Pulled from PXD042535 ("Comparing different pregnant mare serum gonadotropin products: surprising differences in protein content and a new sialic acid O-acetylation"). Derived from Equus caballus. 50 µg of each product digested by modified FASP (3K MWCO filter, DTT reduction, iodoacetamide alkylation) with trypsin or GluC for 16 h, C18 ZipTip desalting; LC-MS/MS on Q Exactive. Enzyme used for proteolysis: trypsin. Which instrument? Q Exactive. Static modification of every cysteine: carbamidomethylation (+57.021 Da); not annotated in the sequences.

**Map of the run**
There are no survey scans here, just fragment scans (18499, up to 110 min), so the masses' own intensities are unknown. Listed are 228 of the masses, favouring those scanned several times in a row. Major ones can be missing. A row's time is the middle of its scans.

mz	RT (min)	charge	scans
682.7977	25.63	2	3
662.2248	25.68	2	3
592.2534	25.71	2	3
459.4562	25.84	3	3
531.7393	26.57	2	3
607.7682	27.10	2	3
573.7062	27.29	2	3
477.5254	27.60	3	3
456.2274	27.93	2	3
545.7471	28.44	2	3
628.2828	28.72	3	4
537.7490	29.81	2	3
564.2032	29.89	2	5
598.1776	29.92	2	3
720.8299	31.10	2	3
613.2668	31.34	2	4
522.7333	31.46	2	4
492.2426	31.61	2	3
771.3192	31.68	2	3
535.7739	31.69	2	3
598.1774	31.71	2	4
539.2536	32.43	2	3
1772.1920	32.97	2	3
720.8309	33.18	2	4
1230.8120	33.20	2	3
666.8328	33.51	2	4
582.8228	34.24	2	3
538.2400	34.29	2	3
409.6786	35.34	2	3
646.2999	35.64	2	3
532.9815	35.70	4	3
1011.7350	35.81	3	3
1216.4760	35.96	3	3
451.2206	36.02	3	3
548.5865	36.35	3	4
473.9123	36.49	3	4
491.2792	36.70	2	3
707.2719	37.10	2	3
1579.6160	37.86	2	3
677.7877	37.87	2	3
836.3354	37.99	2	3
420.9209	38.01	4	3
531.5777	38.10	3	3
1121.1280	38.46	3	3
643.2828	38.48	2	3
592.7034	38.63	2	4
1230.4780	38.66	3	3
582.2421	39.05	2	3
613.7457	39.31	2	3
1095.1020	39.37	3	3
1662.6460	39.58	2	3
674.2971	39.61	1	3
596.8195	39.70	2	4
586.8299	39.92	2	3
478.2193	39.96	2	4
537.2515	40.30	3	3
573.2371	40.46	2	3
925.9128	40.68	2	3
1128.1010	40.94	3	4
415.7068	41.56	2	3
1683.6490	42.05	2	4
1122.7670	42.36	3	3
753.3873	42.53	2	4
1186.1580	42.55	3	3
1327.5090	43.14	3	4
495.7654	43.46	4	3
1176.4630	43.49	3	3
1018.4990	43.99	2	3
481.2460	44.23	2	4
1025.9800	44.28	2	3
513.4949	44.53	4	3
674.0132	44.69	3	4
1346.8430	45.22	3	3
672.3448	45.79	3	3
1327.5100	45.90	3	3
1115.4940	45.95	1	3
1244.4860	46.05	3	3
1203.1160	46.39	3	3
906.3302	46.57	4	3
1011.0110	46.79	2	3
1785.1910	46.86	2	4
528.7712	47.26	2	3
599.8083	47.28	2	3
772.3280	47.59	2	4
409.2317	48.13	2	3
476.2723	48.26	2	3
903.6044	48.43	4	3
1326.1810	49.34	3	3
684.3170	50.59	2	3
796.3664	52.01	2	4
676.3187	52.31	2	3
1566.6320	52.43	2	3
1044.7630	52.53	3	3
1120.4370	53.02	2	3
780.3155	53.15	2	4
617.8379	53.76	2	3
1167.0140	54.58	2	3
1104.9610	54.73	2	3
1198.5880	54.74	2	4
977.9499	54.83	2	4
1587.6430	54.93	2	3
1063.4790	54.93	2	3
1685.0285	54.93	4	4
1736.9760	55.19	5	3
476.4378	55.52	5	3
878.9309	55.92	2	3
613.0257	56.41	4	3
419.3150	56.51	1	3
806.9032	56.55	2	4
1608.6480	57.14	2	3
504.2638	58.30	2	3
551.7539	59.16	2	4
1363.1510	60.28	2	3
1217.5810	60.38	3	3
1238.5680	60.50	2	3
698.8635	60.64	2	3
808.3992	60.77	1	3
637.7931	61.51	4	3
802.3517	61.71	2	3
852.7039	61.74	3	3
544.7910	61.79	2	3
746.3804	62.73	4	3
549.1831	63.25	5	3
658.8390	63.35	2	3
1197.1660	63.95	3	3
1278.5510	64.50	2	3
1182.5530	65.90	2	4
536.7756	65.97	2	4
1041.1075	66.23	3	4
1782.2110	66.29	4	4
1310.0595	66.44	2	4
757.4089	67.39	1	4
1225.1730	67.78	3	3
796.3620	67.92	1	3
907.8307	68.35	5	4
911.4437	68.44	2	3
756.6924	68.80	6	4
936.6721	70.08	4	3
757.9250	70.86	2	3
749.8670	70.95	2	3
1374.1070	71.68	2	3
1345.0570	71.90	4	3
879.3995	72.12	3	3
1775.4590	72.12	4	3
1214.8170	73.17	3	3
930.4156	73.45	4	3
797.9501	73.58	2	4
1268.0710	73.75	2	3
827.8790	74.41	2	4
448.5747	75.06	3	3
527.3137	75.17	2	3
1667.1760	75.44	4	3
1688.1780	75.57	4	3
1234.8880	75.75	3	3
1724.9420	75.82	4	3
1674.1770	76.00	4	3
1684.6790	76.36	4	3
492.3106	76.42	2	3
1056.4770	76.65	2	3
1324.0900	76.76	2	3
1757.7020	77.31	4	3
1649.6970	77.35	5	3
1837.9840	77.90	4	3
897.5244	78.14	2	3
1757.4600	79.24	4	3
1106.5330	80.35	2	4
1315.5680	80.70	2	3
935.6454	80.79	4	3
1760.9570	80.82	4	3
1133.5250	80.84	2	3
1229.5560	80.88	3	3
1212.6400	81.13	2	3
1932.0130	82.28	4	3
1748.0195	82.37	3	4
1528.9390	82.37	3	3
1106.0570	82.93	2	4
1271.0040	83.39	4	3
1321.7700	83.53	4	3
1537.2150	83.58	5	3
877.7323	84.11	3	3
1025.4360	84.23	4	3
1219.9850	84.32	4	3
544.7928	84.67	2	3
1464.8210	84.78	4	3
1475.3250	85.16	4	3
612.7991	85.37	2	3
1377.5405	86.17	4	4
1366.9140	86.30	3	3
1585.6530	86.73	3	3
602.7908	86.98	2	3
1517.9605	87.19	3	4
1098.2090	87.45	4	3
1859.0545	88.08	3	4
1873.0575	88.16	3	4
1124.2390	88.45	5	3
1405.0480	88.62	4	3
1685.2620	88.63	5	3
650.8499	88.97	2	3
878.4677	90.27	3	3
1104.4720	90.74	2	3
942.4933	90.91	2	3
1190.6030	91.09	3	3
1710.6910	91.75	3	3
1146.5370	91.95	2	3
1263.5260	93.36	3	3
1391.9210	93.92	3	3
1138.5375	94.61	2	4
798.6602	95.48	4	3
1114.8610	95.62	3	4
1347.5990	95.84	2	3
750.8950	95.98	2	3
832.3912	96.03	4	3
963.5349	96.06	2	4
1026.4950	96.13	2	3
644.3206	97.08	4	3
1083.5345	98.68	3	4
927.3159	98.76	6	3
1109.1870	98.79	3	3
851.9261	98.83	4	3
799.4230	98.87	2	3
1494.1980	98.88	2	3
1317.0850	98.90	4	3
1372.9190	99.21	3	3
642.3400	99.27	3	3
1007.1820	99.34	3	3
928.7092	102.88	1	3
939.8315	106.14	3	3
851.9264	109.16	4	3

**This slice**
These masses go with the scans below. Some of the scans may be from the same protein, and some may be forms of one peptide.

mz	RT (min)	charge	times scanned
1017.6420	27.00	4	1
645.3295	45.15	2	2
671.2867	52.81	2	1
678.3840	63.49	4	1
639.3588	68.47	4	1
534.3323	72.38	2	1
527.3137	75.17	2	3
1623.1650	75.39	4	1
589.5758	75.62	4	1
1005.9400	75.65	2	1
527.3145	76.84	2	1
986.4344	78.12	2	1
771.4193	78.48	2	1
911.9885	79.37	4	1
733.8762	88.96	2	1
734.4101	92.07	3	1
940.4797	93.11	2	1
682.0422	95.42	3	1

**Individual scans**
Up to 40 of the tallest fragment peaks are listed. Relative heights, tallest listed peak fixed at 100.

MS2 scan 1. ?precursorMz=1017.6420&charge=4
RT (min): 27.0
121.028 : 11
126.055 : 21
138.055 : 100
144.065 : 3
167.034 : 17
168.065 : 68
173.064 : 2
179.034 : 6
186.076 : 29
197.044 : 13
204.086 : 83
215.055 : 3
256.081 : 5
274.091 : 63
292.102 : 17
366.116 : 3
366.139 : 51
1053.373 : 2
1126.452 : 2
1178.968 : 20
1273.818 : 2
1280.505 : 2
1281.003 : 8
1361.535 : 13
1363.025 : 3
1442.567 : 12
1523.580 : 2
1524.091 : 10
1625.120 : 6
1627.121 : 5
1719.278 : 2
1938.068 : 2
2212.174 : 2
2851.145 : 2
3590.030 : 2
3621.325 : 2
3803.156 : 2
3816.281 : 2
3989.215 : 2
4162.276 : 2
Suggested sequence: unidentified

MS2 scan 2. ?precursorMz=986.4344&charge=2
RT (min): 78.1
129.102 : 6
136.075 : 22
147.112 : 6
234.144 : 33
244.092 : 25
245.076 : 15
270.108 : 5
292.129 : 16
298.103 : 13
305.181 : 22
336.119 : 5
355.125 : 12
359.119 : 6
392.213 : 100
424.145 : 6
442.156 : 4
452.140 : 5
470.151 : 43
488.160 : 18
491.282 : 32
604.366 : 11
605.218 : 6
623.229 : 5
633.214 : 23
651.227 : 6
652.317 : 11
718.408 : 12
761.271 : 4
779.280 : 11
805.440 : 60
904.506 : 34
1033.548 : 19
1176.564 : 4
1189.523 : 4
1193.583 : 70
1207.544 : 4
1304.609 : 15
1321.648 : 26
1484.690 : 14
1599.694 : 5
Suggested sequence: EDAGDYQCEVSNLVSASK
Confidence: almost certain
Fragment assignments:
- y1-H2O, 129.102
- imm. Y, 136.075
- y1, 147.112
- y2, 234.144
- internal-DAG, 244.092
- b2, 245.076
- internal-YQ, 292.129
- b3-H2O, 298.103
- y3, 305.181
- internal-GDY, 336.119
- b4-H2O, 355.125
- internal-DAGD, 359.119
- y4, 392.213
- b5-H2O, 470.151
- b5, 488.160
- y5, 491.282
- y6, 604.366
- a6, 623.229
- b6-H2O, 633.214
- b6, 651.227
- y12-H2O²⁺, 652.317
- y7, 718.408
- b7-H2O, 761.271
- b7, 779.280
- y8, 805.440
- y9, 904.506
- y10, 1033.548
- y11-NH3, 1176.564
- y11, 1193.583
- y12-NH3, 1304.609
- y12, 1321.648
- y13, 1484.690

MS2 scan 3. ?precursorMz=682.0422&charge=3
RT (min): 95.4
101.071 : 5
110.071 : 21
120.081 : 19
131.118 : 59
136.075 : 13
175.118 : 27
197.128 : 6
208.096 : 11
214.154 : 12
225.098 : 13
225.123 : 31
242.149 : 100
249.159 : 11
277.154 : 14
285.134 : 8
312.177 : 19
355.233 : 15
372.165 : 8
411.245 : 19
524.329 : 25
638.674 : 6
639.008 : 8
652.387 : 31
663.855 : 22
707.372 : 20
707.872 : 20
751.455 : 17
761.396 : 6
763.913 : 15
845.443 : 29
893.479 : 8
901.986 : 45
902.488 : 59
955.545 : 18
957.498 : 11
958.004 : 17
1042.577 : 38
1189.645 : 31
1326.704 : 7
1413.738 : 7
Suggested sequence: LQLYLSHFSGFVQLVHR
Confidence: almost certain
Fragment assignments:
- imm. Q, 101.071
- imm. H, 110.071
- imm. F, 120.081
- imm. Y, 136.075
- y1, 175.118
- a2, 214.154
- internal-SH, 225.098
- b2-NH3, 225.123
- b2, 242.149
- internal-LY-CO, 249.159
- internal-LY, 277.154
- internal-HF, 285.134
- y2, 312.177
- b3, 355.233
- internal-SHF, 372.165
- y3, 411.245
- y4, 524.329
- y5, 652.387
- y11²⁺, 663.855
- y12²⁺, 707.372
- y12²⁺ iso1, 707.872
- y6, 751.455
- y13²⁺, 763.913
- y14²⁺, 845.443
- y15-NH3²⁺, 893.479
- y15²⁺, 901.986
- y15²⁺ iso1, 902.488
- y8, 955.545
- y16-NH3²⁺, 957.498
- y16-NH3²⁺ iso1, 958.004
- y9, 1042.577
- y10, 1189.645
- y11, 1326.704
- y12, 1413.738

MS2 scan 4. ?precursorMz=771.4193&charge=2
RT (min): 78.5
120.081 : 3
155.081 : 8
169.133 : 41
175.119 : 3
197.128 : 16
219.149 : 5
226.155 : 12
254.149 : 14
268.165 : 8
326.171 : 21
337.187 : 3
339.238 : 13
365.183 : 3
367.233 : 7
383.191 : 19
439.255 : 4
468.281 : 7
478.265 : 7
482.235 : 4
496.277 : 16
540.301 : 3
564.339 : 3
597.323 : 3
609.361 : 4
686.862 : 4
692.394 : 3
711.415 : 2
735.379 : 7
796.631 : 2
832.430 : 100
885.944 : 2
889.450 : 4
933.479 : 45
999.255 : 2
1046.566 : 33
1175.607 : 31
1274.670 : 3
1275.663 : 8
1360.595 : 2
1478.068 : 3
Suggested sequence: IGPVEITPGPVYSGR
Confidence: almost certain
Fragment assignments:
- internal-GP, 155.081
- internal-PV-CO, 169.133
- y1, 175.119
- internal-PV, 197.128
- internal-GPV, 254.149
- b3, 268.165
- internal-PVE, 326.171
- a4, 339.238
- b4, 367.233
- internal-GPVE, 383.191
- internal-PVEI, 439.255
- a5, 468.281
- b5-H2O, 478.265
- y4, 482.235
- b5, 496.277
- internal-PVEIT, 540.301
- b6, 609.361
- b7-H2O, 692.394
- y7, 735.379
- y8, 832.430
- y9, 933.479
- y10, 1046.566
- y11, 1175.607
- y12, 1274.670

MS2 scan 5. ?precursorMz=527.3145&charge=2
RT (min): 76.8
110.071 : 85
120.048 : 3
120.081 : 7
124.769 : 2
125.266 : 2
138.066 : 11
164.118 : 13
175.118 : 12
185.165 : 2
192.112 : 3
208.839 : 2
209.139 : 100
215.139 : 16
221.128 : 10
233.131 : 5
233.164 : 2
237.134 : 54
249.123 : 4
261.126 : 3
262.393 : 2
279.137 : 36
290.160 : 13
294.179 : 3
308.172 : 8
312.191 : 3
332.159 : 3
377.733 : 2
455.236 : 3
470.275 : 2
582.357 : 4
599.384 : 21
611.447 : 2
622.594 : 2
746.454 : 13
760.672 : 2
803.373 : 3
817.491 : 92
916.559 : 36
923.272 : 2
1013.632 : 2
Suggested sequence: HVAFPLTIR
Confidence: almost certain
Fragment assignments:
- imm. H, 110.071
- imm. F, 120.081
- y1, 175.118
- a2, 209.139
- internal-LT, 215.139
- b2, 237.134
- b3-H2O, 290.160
- internal-PLT-H2O, 294.179
- b3, 308.172
- internal-PLT, 312.191
- b4, 455.236
- y5-NH3, 582.357
- y5, 599.384
- y6, 746.454
- y7, 817.491
- y8, 916.559

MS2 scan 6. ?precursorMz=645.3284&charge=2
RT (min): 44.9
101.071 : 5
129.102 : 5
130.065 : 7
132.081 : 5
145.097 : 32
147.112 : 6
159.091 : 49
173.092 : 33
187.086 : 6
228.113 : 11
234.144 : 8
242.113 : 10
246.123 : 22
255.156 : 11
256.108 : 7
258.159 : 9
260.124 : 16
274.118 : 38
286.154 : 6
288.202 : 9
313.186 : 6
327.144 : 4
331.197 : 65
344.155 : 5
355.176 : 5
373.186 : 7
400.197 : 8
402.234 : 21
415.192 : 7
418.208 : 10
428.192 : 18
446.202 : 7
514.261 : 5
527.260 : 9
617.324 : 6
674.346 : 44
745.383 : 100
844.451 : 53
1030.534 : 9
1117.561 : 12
Suggested sequence: TASWVAGSQAPSK
Confidence: almost certain
Fragment assignments:
- imm. Q, 101.071
- y1-H2O, 129.102
- a2, 145.097
- y1, 147.112
- imm. W, 159.091
- b2, 173.092
- y2, 234.144
- b3-H2O, 242.113
- internal-SW-CO, 246.123
- internal-SW-H2O, 256.108
- internal-WV-CO, 258.159
- b3, 260.124
- internal-SW, 274.118
- internal-WV, 286.154
- y3-H2O, 313.186
- y3, 331.197
- internal-AGSQ, 344.155
- internal-SWV-H2O, 355.176
- internal-SWV, 373.186
- y4, 402.234
- a4, 418.208
- b4-H2O, 428.192
- b4, 446.202
- b5-H2O, 527.260
- y6, 617.324
- y7, 674.346
- y8, 745.383
- y9, 844.451
- y10, 1030.534
- y11, 1117.561

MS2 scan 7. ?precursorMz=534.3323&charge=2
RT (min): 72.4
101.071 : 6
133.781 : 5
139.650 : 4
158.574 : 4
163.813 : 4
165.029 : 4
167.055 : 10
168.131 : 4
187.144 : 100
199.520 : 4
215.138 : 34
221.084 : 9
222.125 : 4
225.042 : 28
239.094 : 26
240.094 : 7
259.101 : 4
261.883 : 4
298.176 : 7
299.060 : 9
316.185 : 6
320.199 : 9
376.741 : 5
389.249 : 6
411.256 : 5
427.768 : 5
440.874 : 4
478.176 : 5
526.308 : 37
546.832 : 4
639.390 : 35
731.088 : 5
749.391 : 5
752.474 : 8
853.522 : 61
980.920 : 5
Suggested sequence: TLTLLHITR
Confidence: almost certain
Fragment assignments:
- a2, 187.144
- b2, 215.138
- b3-H2O, 298.176
- b3, 316.185
- y5²⁺, 320.199
- y6²⁺, 376.741
- y3, 389.249
- b4-H2O, 411.256
- y4, 526.308
- y5, 639.390
- y6, 752.474
- y7, 853.522

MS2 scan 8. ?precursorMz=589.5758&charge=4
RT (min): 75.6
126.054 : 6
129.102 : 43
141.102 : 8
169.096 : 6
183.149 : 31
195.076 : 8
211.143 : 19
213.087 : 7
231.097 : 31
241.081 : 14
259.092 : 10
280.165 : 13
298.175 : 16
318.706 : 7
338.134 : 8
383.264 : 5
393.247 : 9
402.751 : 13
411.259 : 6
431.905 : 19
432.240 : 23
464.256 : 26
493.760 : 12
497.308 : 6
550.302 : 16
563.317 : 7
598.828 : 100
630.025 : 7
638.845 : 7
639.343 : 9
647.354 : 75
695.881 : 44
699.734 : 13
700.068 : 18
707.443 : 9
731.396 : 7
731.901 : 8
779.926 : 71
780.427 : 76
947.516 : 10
Suggested sequence: EEPLSLKPAPPPISGPGYRPRP
Confidence: highly likely
Fragment assignments:
- internal-PA-CO, 141.102
- internal-PA, 169.096
- internal-PL-CO, 183.149
- internal-PL, 211.143
- a2, 231.097
- b2-H2O, 241.081
- b2, 259.092
- internal-PLS-H2O, 280.165
- internal-PLS, 298.175
- b3-H2O, 338.134
- internal-PLSL, 411.259
- y12³⁺, 431.905
- y12³⁺ iso1, 432.240
- y13³⁺, 464.256
- y9²⁺, 493.760
- y10²⁺, 550.302
- y11²⁺, 598.828
- y12-NH3²⁺, 638.845
- y12-NH3²⁺ iso1, 639.343
- y12²⁺, 647.354
- y13²⁺, 695.881
- y20³⁺, 699.734
- y20³⁺ iso1, 700.068
- y14²⁺, 731.396
- y14²⁺ iso1, 731.901
- y15²⁺, 779.926
- y15²⁺ iso1, 780.427
- b9-H2O, 947.516

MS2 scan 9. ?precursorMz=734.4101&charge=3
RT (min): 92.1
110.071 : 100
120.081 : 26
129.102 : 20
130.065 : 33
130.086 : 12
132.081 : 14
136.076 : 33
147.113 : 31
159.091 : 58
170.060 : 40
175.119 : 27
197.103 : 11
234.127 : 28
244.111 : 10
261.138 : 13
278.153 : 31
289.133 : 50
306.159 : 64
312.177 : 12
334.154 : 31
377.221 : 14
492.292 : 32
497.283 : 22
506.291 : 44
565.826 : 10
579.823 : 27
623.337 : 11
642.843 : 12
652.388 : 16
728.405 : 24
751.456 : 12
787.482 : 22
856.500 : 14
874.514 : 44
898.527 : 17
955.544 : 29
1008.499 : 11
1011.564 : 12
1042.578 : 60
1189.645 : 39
Suggested sequence: RLQLYLSHFSGFVQLVHR selected as M+1
Confidence: almost certain
Fragment assignments:
- imm. H, 110.071
- imm. F, 120.081
- imm. Y, 136.076
- y1, 175.119
- y2, 312.177
- b8-H2O²⁺, 497.283
- b8²⁺, 506.291
- b9²⁺, 579.823
- b10²⁺, 623.337
- b11-H2O²⁺, 642.843
- y5, 652.388
- prec-NH3³⁺, 728.405
- y6, 751.456
- b6, 787.482
- b7-H2O, 856.500
- b7, 874.514
- y7, 898.527
- y8, 955.544
- b8, 1011.564
- y9, 1042.578
- y10, 1189.645

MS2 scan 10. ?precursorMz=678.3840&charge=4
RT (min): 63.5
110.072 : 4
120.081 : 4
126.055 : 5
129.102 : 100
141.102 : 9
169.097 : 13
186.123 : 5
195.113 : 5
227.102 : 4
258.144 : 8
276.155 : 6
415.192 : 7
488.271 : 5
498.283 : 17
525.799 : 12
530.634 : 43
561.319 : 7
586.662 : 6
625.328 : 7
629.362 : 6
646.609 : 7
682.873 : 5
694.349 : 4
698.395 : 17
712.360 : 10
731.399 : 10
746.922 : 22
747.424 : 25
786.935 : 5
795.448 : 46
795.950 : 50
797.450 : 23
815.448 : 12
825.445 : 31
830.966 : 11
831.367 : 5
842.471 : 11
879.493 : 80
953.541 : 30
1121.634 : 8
Suggested sequence: REEPLSLKPAPPPISGPGYRPRPAK
Confidence: highly likely
Fragment assignments:
- y1-H2O, 129.102
- internal-PA-CO, 141.102
- internal-PA, 169.097
- internal-PP, 195.113
- internal-EP, 227.102
- internal-ISG, 258.144
- b3, 415.192
- y14³⁺, 498.283
- b9²⁺, 525.799
- y15³⁺, 530.634
- b10²⁺, 561.319
- y17³⁺, 586.662
- b5, 625.328
- y18³⁺, 629.362
- b6-H2O, 694.349
- y13²⁺, 698.395
- b6, 712.360
- y14²⁺, 746.922
- y14²⁺ iso1, 747.424
- y15-NH3²⁺, 786.935
- y15²⁺, 795.448
- y15²⁺ iso1, 795.950
- a7, 797.450
- b7, 825.445
- y16²⁺, 830.966
- y17²⁺, 879.493
- b8, 953.541
- b10, 1121.634

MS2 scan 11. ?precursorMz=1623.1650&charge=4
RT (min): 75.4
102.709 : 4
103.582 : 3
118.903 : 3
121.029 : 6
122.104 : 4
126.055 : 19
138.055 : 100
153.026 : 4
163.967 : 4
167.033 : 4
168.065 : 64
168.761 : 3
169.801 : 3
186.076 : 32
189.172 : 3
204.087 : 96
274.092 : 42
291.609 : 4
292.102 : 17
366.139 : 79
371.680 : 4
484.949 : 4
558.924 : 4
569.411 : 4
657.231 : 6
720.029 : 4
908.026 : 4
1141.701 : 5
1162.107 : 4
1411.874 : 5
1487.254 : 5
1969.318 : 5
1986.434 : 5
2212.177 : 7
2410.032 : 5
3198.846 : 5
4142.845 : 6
Suggested sequence: no peptide assigned

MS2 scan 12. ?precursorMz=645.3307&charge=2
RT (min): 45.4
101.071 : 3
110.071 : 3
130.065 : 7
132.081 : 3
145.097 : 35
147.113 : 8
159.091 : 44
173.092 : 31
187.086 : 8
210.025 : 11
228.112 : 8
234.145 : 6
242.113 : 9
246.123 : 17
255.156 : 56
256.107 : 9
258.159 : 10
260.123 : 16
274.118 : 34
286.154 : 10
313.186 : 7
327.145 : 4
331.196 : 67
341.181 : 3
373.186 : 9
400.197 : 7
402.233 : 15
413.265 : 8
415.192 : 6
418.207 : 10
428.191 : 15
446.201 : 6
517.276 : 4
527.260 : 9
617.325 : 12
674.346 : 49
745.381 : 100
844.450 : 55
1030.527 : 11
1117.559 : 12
Same precursor as scan 6. Shared peaks include scan 6's y3, y4, y6, y7, y8, y9, y10 and y11.
Suggested sequence: TASWVAGSQAPSK
Confidence: almost certain
Fragment assignments:
- imm. Q, 101.071
- a2, 145.097
- y1, 147.113
- imm. W, 159.091
- b2, 173.092
- y2, 234.145
- b3-H2O, 242.113
- internal-SW-CO, 246.123
- internal-SW-H2O, 256.107
- internal-WV-CO, 258.159
- b3, 260.123
- internal-SW, 274.118
- internal-WV, 286.154
- y3-H2O, 313.186
- y3, 331.196
- internal-SWV, 373.186
- y4, 402.233
- a4, 418.207
- b4-H2O, 428.191
- b4, 446.201
- b5-H2O, 527.260
- y6, 617.325
- y7, 674.346
- y8, 745.381
- y9, 844.450
- y10, 1030.527
- y11, 1117.559

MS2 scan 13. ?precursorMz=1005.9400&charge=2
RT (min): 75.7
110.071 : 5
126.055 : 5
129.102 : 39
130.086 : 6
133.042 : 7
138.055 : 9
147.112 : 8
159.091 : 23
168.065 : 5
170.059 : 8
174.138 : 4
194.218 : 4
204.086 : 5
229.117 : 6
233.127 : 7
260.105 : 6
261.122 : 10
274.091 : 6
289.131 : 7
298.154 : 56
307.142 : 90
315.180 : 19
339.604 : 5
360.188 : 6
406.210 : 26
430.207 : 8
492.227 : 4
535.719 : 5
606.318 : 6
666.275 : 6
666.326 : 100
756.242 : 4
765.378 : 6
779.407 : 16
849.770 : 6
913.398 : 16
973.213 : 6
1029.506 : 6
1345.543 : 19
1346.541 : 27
Suggested sequence: WKDYNCDSYLPYVCK
Confidence: almost certain
Fragment assignments:
- y1-H2O, 129.102
- y1-NH3, 130.086
- imm. C(cam), 133.042
- y1, 147.112
- imm. W, 159.091
- internal-PY-CO, 233.127
- internal-VC, 260.105
- internal-PY, 261.122
- y2-H2O, 289.131
- b2-NH3, 298.154
- y2, 307.142
- b2, 315.180
- internal-PYV, 360.188
- y3, 406.210
- b3, 430.207
- y5, 666.326
- y6, 779.407
- y8, 1029.506
- b10, 1345.543
- b10 iso1, 1346.541

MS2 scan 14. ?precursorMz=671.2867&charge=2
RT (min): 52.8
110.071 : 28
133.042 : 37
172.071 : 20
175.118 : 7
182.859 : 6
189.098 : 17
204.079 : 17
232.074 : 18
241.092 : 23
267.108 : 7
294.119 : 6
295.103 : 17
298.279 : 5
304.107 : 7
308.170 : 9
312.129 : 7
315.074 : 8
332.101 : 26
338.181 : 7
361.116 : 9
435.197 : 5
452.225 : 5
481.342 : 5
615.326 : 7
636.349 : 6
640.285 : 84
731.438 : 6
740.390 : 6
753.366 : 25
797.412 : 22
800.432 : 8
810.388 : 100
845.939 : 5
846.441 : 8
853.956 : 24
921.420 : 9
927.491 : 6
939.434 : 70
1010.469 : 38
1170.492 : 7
Suggested sequence: GNCAEGLGMNYR
Confidence: almost certain
Fragment assignments:
- imm. C(cam), 133.042
- b2, 172.071
- y1, 175.118
- internal-CA-CO, 204.079
- internal-CA, 232.074
- a3, 304.107
- b3-NH3, 315.074
- b3, 332.101
- y2, 338.181
- internal-CAE, 361.116
- y3-NH3, 435.197
- y3, 452.225
- y5, 640.285
- y6, 753.366
- y7, 810.388
- y8-H2O, 921.420
- y8, 939.434
- y9, 1010.469
- y10, 1170.492

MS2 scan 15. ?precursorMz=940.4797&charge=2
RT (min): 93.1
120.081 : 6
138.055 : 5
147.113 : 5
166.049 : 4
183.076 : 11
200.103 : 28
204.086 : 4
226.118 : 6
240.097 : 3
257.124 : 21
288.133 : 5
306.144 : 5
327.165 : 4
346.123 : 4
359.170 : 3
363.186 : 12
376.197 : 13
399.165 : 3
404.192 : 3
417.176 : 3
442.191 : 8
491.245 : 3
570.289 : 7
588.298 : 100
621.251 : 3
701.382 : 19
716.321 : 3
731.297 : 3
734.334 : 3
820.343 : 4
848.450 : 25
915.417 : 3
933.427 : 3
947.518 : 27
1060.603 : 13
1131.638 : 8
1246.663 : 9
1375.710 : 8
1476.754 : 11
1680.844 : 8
Suggested sequence: AQGFTEDAIVFLPQTDK
Confidence: almost certain
Fragment assignments:
- imm. F, 120.081
- y1, 147.113
- b2-NH3, 183.076
- b2, 200.103
- internal-PQ, 226.118
- b3-NH3, 240.097
- b3, 257.124
- internal-GFT-H2O, 288.133
- internal-GFT, 306.144
- internal-PQT, 327.165
- internal-TED, 346.123
- y3, 363.186
- a4, 376.197
- b4, 404.192
- internal-PQTD, 442.191
- y4, 491.245
- y5-H2O, 570.289
- y5, 588.298
- y6, 701.382
- b7-H2O, 731.297
- b8, 820.343
- y7, 848.450
- b9-H2O, 915.417
- b9, 933.427
- y8, 947.518
- y9, 1060.603
- y10, 1131.638
- y11, 1246.663
- y12, 1375.710
- y13, 1476.754
- y15, 1680.844

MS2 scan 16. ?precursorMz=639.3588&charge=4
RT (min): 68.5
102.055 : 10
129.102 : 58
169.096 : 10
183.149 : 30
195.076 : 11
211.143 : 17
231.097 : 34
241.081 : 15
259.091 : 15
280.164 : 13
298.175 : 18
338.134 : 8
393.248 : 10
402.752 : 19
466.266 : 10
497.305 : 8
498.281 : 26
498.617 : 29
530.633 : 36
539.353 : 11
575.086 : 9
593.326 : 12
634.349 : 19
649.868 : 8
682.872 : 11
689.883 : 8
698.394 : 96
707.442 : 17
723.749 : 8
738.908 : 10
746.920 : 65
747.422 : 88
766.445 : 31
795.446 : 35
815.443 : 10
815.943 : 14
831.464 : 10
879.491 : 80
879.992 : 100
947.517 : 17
Against scan 10, the neutral mass is about 156.10 Da lighter. Shared peaks include that scan's y13²⁺, y14²⁺, y14³⁺, y15²⁺, y15³⁺ and y17²⁺. Moved by the same mass: that scan's b3 to 259.091 (b2 here).
Suggested sequence: EEPLSLKPAPPPISGPGYRPRPAK
Confidence: highly likely
Fragment assignments:
- a1, 102.055
- y1-H2O, 129.102
- internal-PA, 169.096
- internal-PL-CO, 183.149
- internal-PL, 211.143
- a2, 231.097
- b2-H2O, 241.081
- b2, 259.091
- y3-NH3, 298.175
- b3-H2O, 338.134
- y14³⁺, 498.281
- y14³⁺ iso1, 498.617
- y15³⁺, 530.633
- internal-PLSLK, 539.353
- y11²⁺, 593.326
- y12²⁺, 649.868
- y13-NH3²⁺, 689.883
- y13²⁺, 698.394
- y14²⁺, 746.920
- y14²⁺ iso1, 747.422
- y15²⁺, 795.446
- y17²⁺, 879.491
- y17²⁺ iso1, 879.992
- b9-H2O, 947.517

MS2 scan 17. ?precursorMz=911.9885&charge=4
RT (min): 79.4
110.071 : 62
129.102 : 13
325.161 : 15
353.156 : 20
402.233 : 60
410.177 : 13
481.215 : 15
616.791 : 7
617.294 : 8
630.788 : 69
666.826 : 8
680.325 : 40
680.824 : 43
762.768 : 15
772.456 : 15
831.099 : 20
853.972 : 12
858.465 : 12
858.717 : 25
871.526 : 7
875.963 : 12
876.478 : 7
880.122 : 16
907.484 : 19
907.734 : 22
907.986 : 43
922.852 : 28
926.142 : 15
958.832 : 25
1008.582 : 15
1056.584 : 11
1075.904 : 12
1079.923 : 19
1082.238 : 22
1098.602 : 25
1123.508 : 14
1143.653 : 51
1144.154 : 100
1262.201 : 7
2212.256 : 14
Suggested sequence: unassigned

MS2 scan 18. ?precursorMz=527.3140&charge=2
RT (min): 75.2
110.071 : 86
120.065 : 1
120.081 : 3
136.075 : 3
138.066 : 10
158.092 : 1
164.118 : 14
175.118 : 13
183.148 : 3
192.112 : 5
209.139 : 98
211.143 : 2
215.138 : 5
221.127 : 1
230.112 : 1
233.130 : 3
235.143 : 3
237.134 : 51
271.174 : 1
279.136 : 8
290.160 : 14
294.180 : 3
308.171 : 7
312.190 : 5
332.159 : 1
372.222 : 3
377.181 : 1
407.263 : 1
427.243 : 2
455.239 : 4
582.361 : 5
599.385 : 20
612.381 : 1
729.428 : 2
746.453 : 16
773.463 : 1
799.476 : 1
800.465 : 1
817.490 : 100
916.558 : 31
The same precursor as scan 5, but 2 min earlier. Shared peaks include that scan's b2, b3, b4, y1, y5, y6, y7 and y8.
Suggested sequence: HVAFPLTIR
Confidence: almost certain
Fragment assignments:
- imm. H, 110.071
- imm. F, 120.081
- y1-NH3, 158.092
- y1, 175.118
- internal-PL-CO, 183.148
- a2, 209.139
- internal-PL, 211.143
- internal-LT, 215.138
- b2, 237.134
- y2-NH3, 271.174
- b3-H2O, 290.160
- internal-PLT-H2O, 294.180
- b3, 308.171
- internal-PLT, 312.190
- y3-NH3, 372.222
- a4, 427.243
- b4, 455.239
- y5-NH3, 582.361
- y5, 599.385
- y6-NH3, 729.428
- y6, 746.453
- y7-H2O, 799.476
- y7-NH3, 800.465
- y7, 817.490
- y8, 916.558

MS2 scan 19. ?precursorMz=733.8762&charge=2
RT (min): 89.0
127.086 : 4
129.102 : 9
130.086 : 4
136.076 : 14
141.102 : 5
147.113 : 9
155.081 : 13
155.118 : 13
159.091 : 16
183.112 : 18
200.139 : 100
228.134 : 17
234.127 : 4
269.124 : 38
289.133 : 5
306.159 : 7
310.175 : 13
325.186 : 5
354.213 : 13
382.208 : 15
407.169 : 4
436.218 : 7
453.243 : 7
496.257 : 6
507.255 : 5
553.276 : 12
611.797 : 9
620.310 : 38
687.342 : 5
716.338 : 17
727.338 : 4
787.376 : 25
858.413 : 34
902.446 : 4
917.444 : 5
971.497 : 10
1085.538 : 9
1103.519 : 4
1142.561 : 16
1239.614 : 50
Suggested sequence: NLPGNLAAYGWYK
Confidence: almost certain
Fragment assignments:
- internal-PG-CO, 127.086
- y1-H2O, 129.102
- y1-NH3, 130.086
- imm. Y, 136.076
- y1, 147.113
- internal-PG, 155.081
- imm. W, 159.091
- a2, 200.139
- b2, 228.134
- internal-PGN, 269.124
- y2, 310.175
- b3, 325.186
- a4, 354.213
- b4, 382.208
- internal-YGW, 407.169
- internal-PGNLA, 453.243
- y4, 553.276
- y11-NH3²⁺, 611.797
- y11²⁺, 620.310
- y5, 716.338
- y6, 787.376
- y7, 858.413
- b10, 971.497
- y9, 1085.538
- y10, 1142.561
- y11, 1239.614

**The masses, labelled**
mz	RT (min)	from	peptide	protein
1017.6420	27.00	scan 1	not assigned	-
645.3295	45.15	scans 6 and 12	TASWVAGSQAPSK	PROCR
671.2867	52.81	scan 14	GNCAEGLGMNYR	Prothrombin (F7BFJ1)
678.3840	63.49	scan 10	REEPLSLKPAPPPISGPGYRPRPAK	FGB
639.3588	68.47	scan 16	EEPLSLKPAPPPISGPGYRPRPAK	FGB
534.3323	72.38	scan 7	TLTLLHITR	Carcinoembryonic antigen-related cell adhesion molecule 1 isoform 4L (A0A2L0PQU5)
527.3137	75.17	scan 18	HVAFPLTIR	PROCR
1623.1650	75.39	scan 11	not assigned	-
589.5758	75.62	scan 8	EEPLSLKPAPPPISGPGYRPRP	FGB
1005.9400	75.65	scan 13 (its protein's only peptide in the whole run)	WKDYNCDSYLPYVCK	Uncharacterized protein (F6WS35) (rests on one peptide)
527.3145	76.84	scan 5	HVAFPLTIR	PROCR
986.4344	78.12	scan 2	EDAGDYQCEVSNLVSASK	Carcinoembryonic antigen-related cell adhesion molecule 1 isoform 4L (A0A2L0PQU5)
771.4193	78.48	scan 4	IGPVEITPGPVYSGR	Carcinoembryonic antigen-related cell adhesion molecule 1 isoform 4L (A0A2L0PQU5)
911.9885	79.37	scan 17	not assigned	-
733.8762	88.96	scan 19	NLPGNLAAYGWYK	Carcinoembryonic antigen-related cell adhesion molecule 1 isoform 4L (A0A2L0PQU5)
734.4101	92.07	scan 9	RLQLYLSHFSGFVQLVHR selected as M+1	PROCR
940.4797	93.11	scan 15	AQGFTEDAIVFLPQTDK	PTGDS
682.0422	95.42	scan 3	LQLYLSHFSGFVQLVHR	PROCR

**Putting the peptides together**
- Scans 2, 4, 7 and 19: 4 peptides of Carcinoembryonic antigen-related cell adhesion molecule 1 isoform 4L (LOC100065387, A0A2L0PQU5). These scans cover residues 57-69, 84-98, 199-207 and 386-403 of its 522 residues.
- Scans 3, 5, 6, 9, 12 and 18: 4 peptides of Protein C receptor (PROCR, A0A9L0SPZ1). These scans cover residues 66-83, 86-94 and 128-140 of its 219 residues.
- Scans 8, 10 and 16: 3 peptides of Fibrinogen beta chain (FGB, F6PH38). These scans cover residues 57-81 of its 495 residues.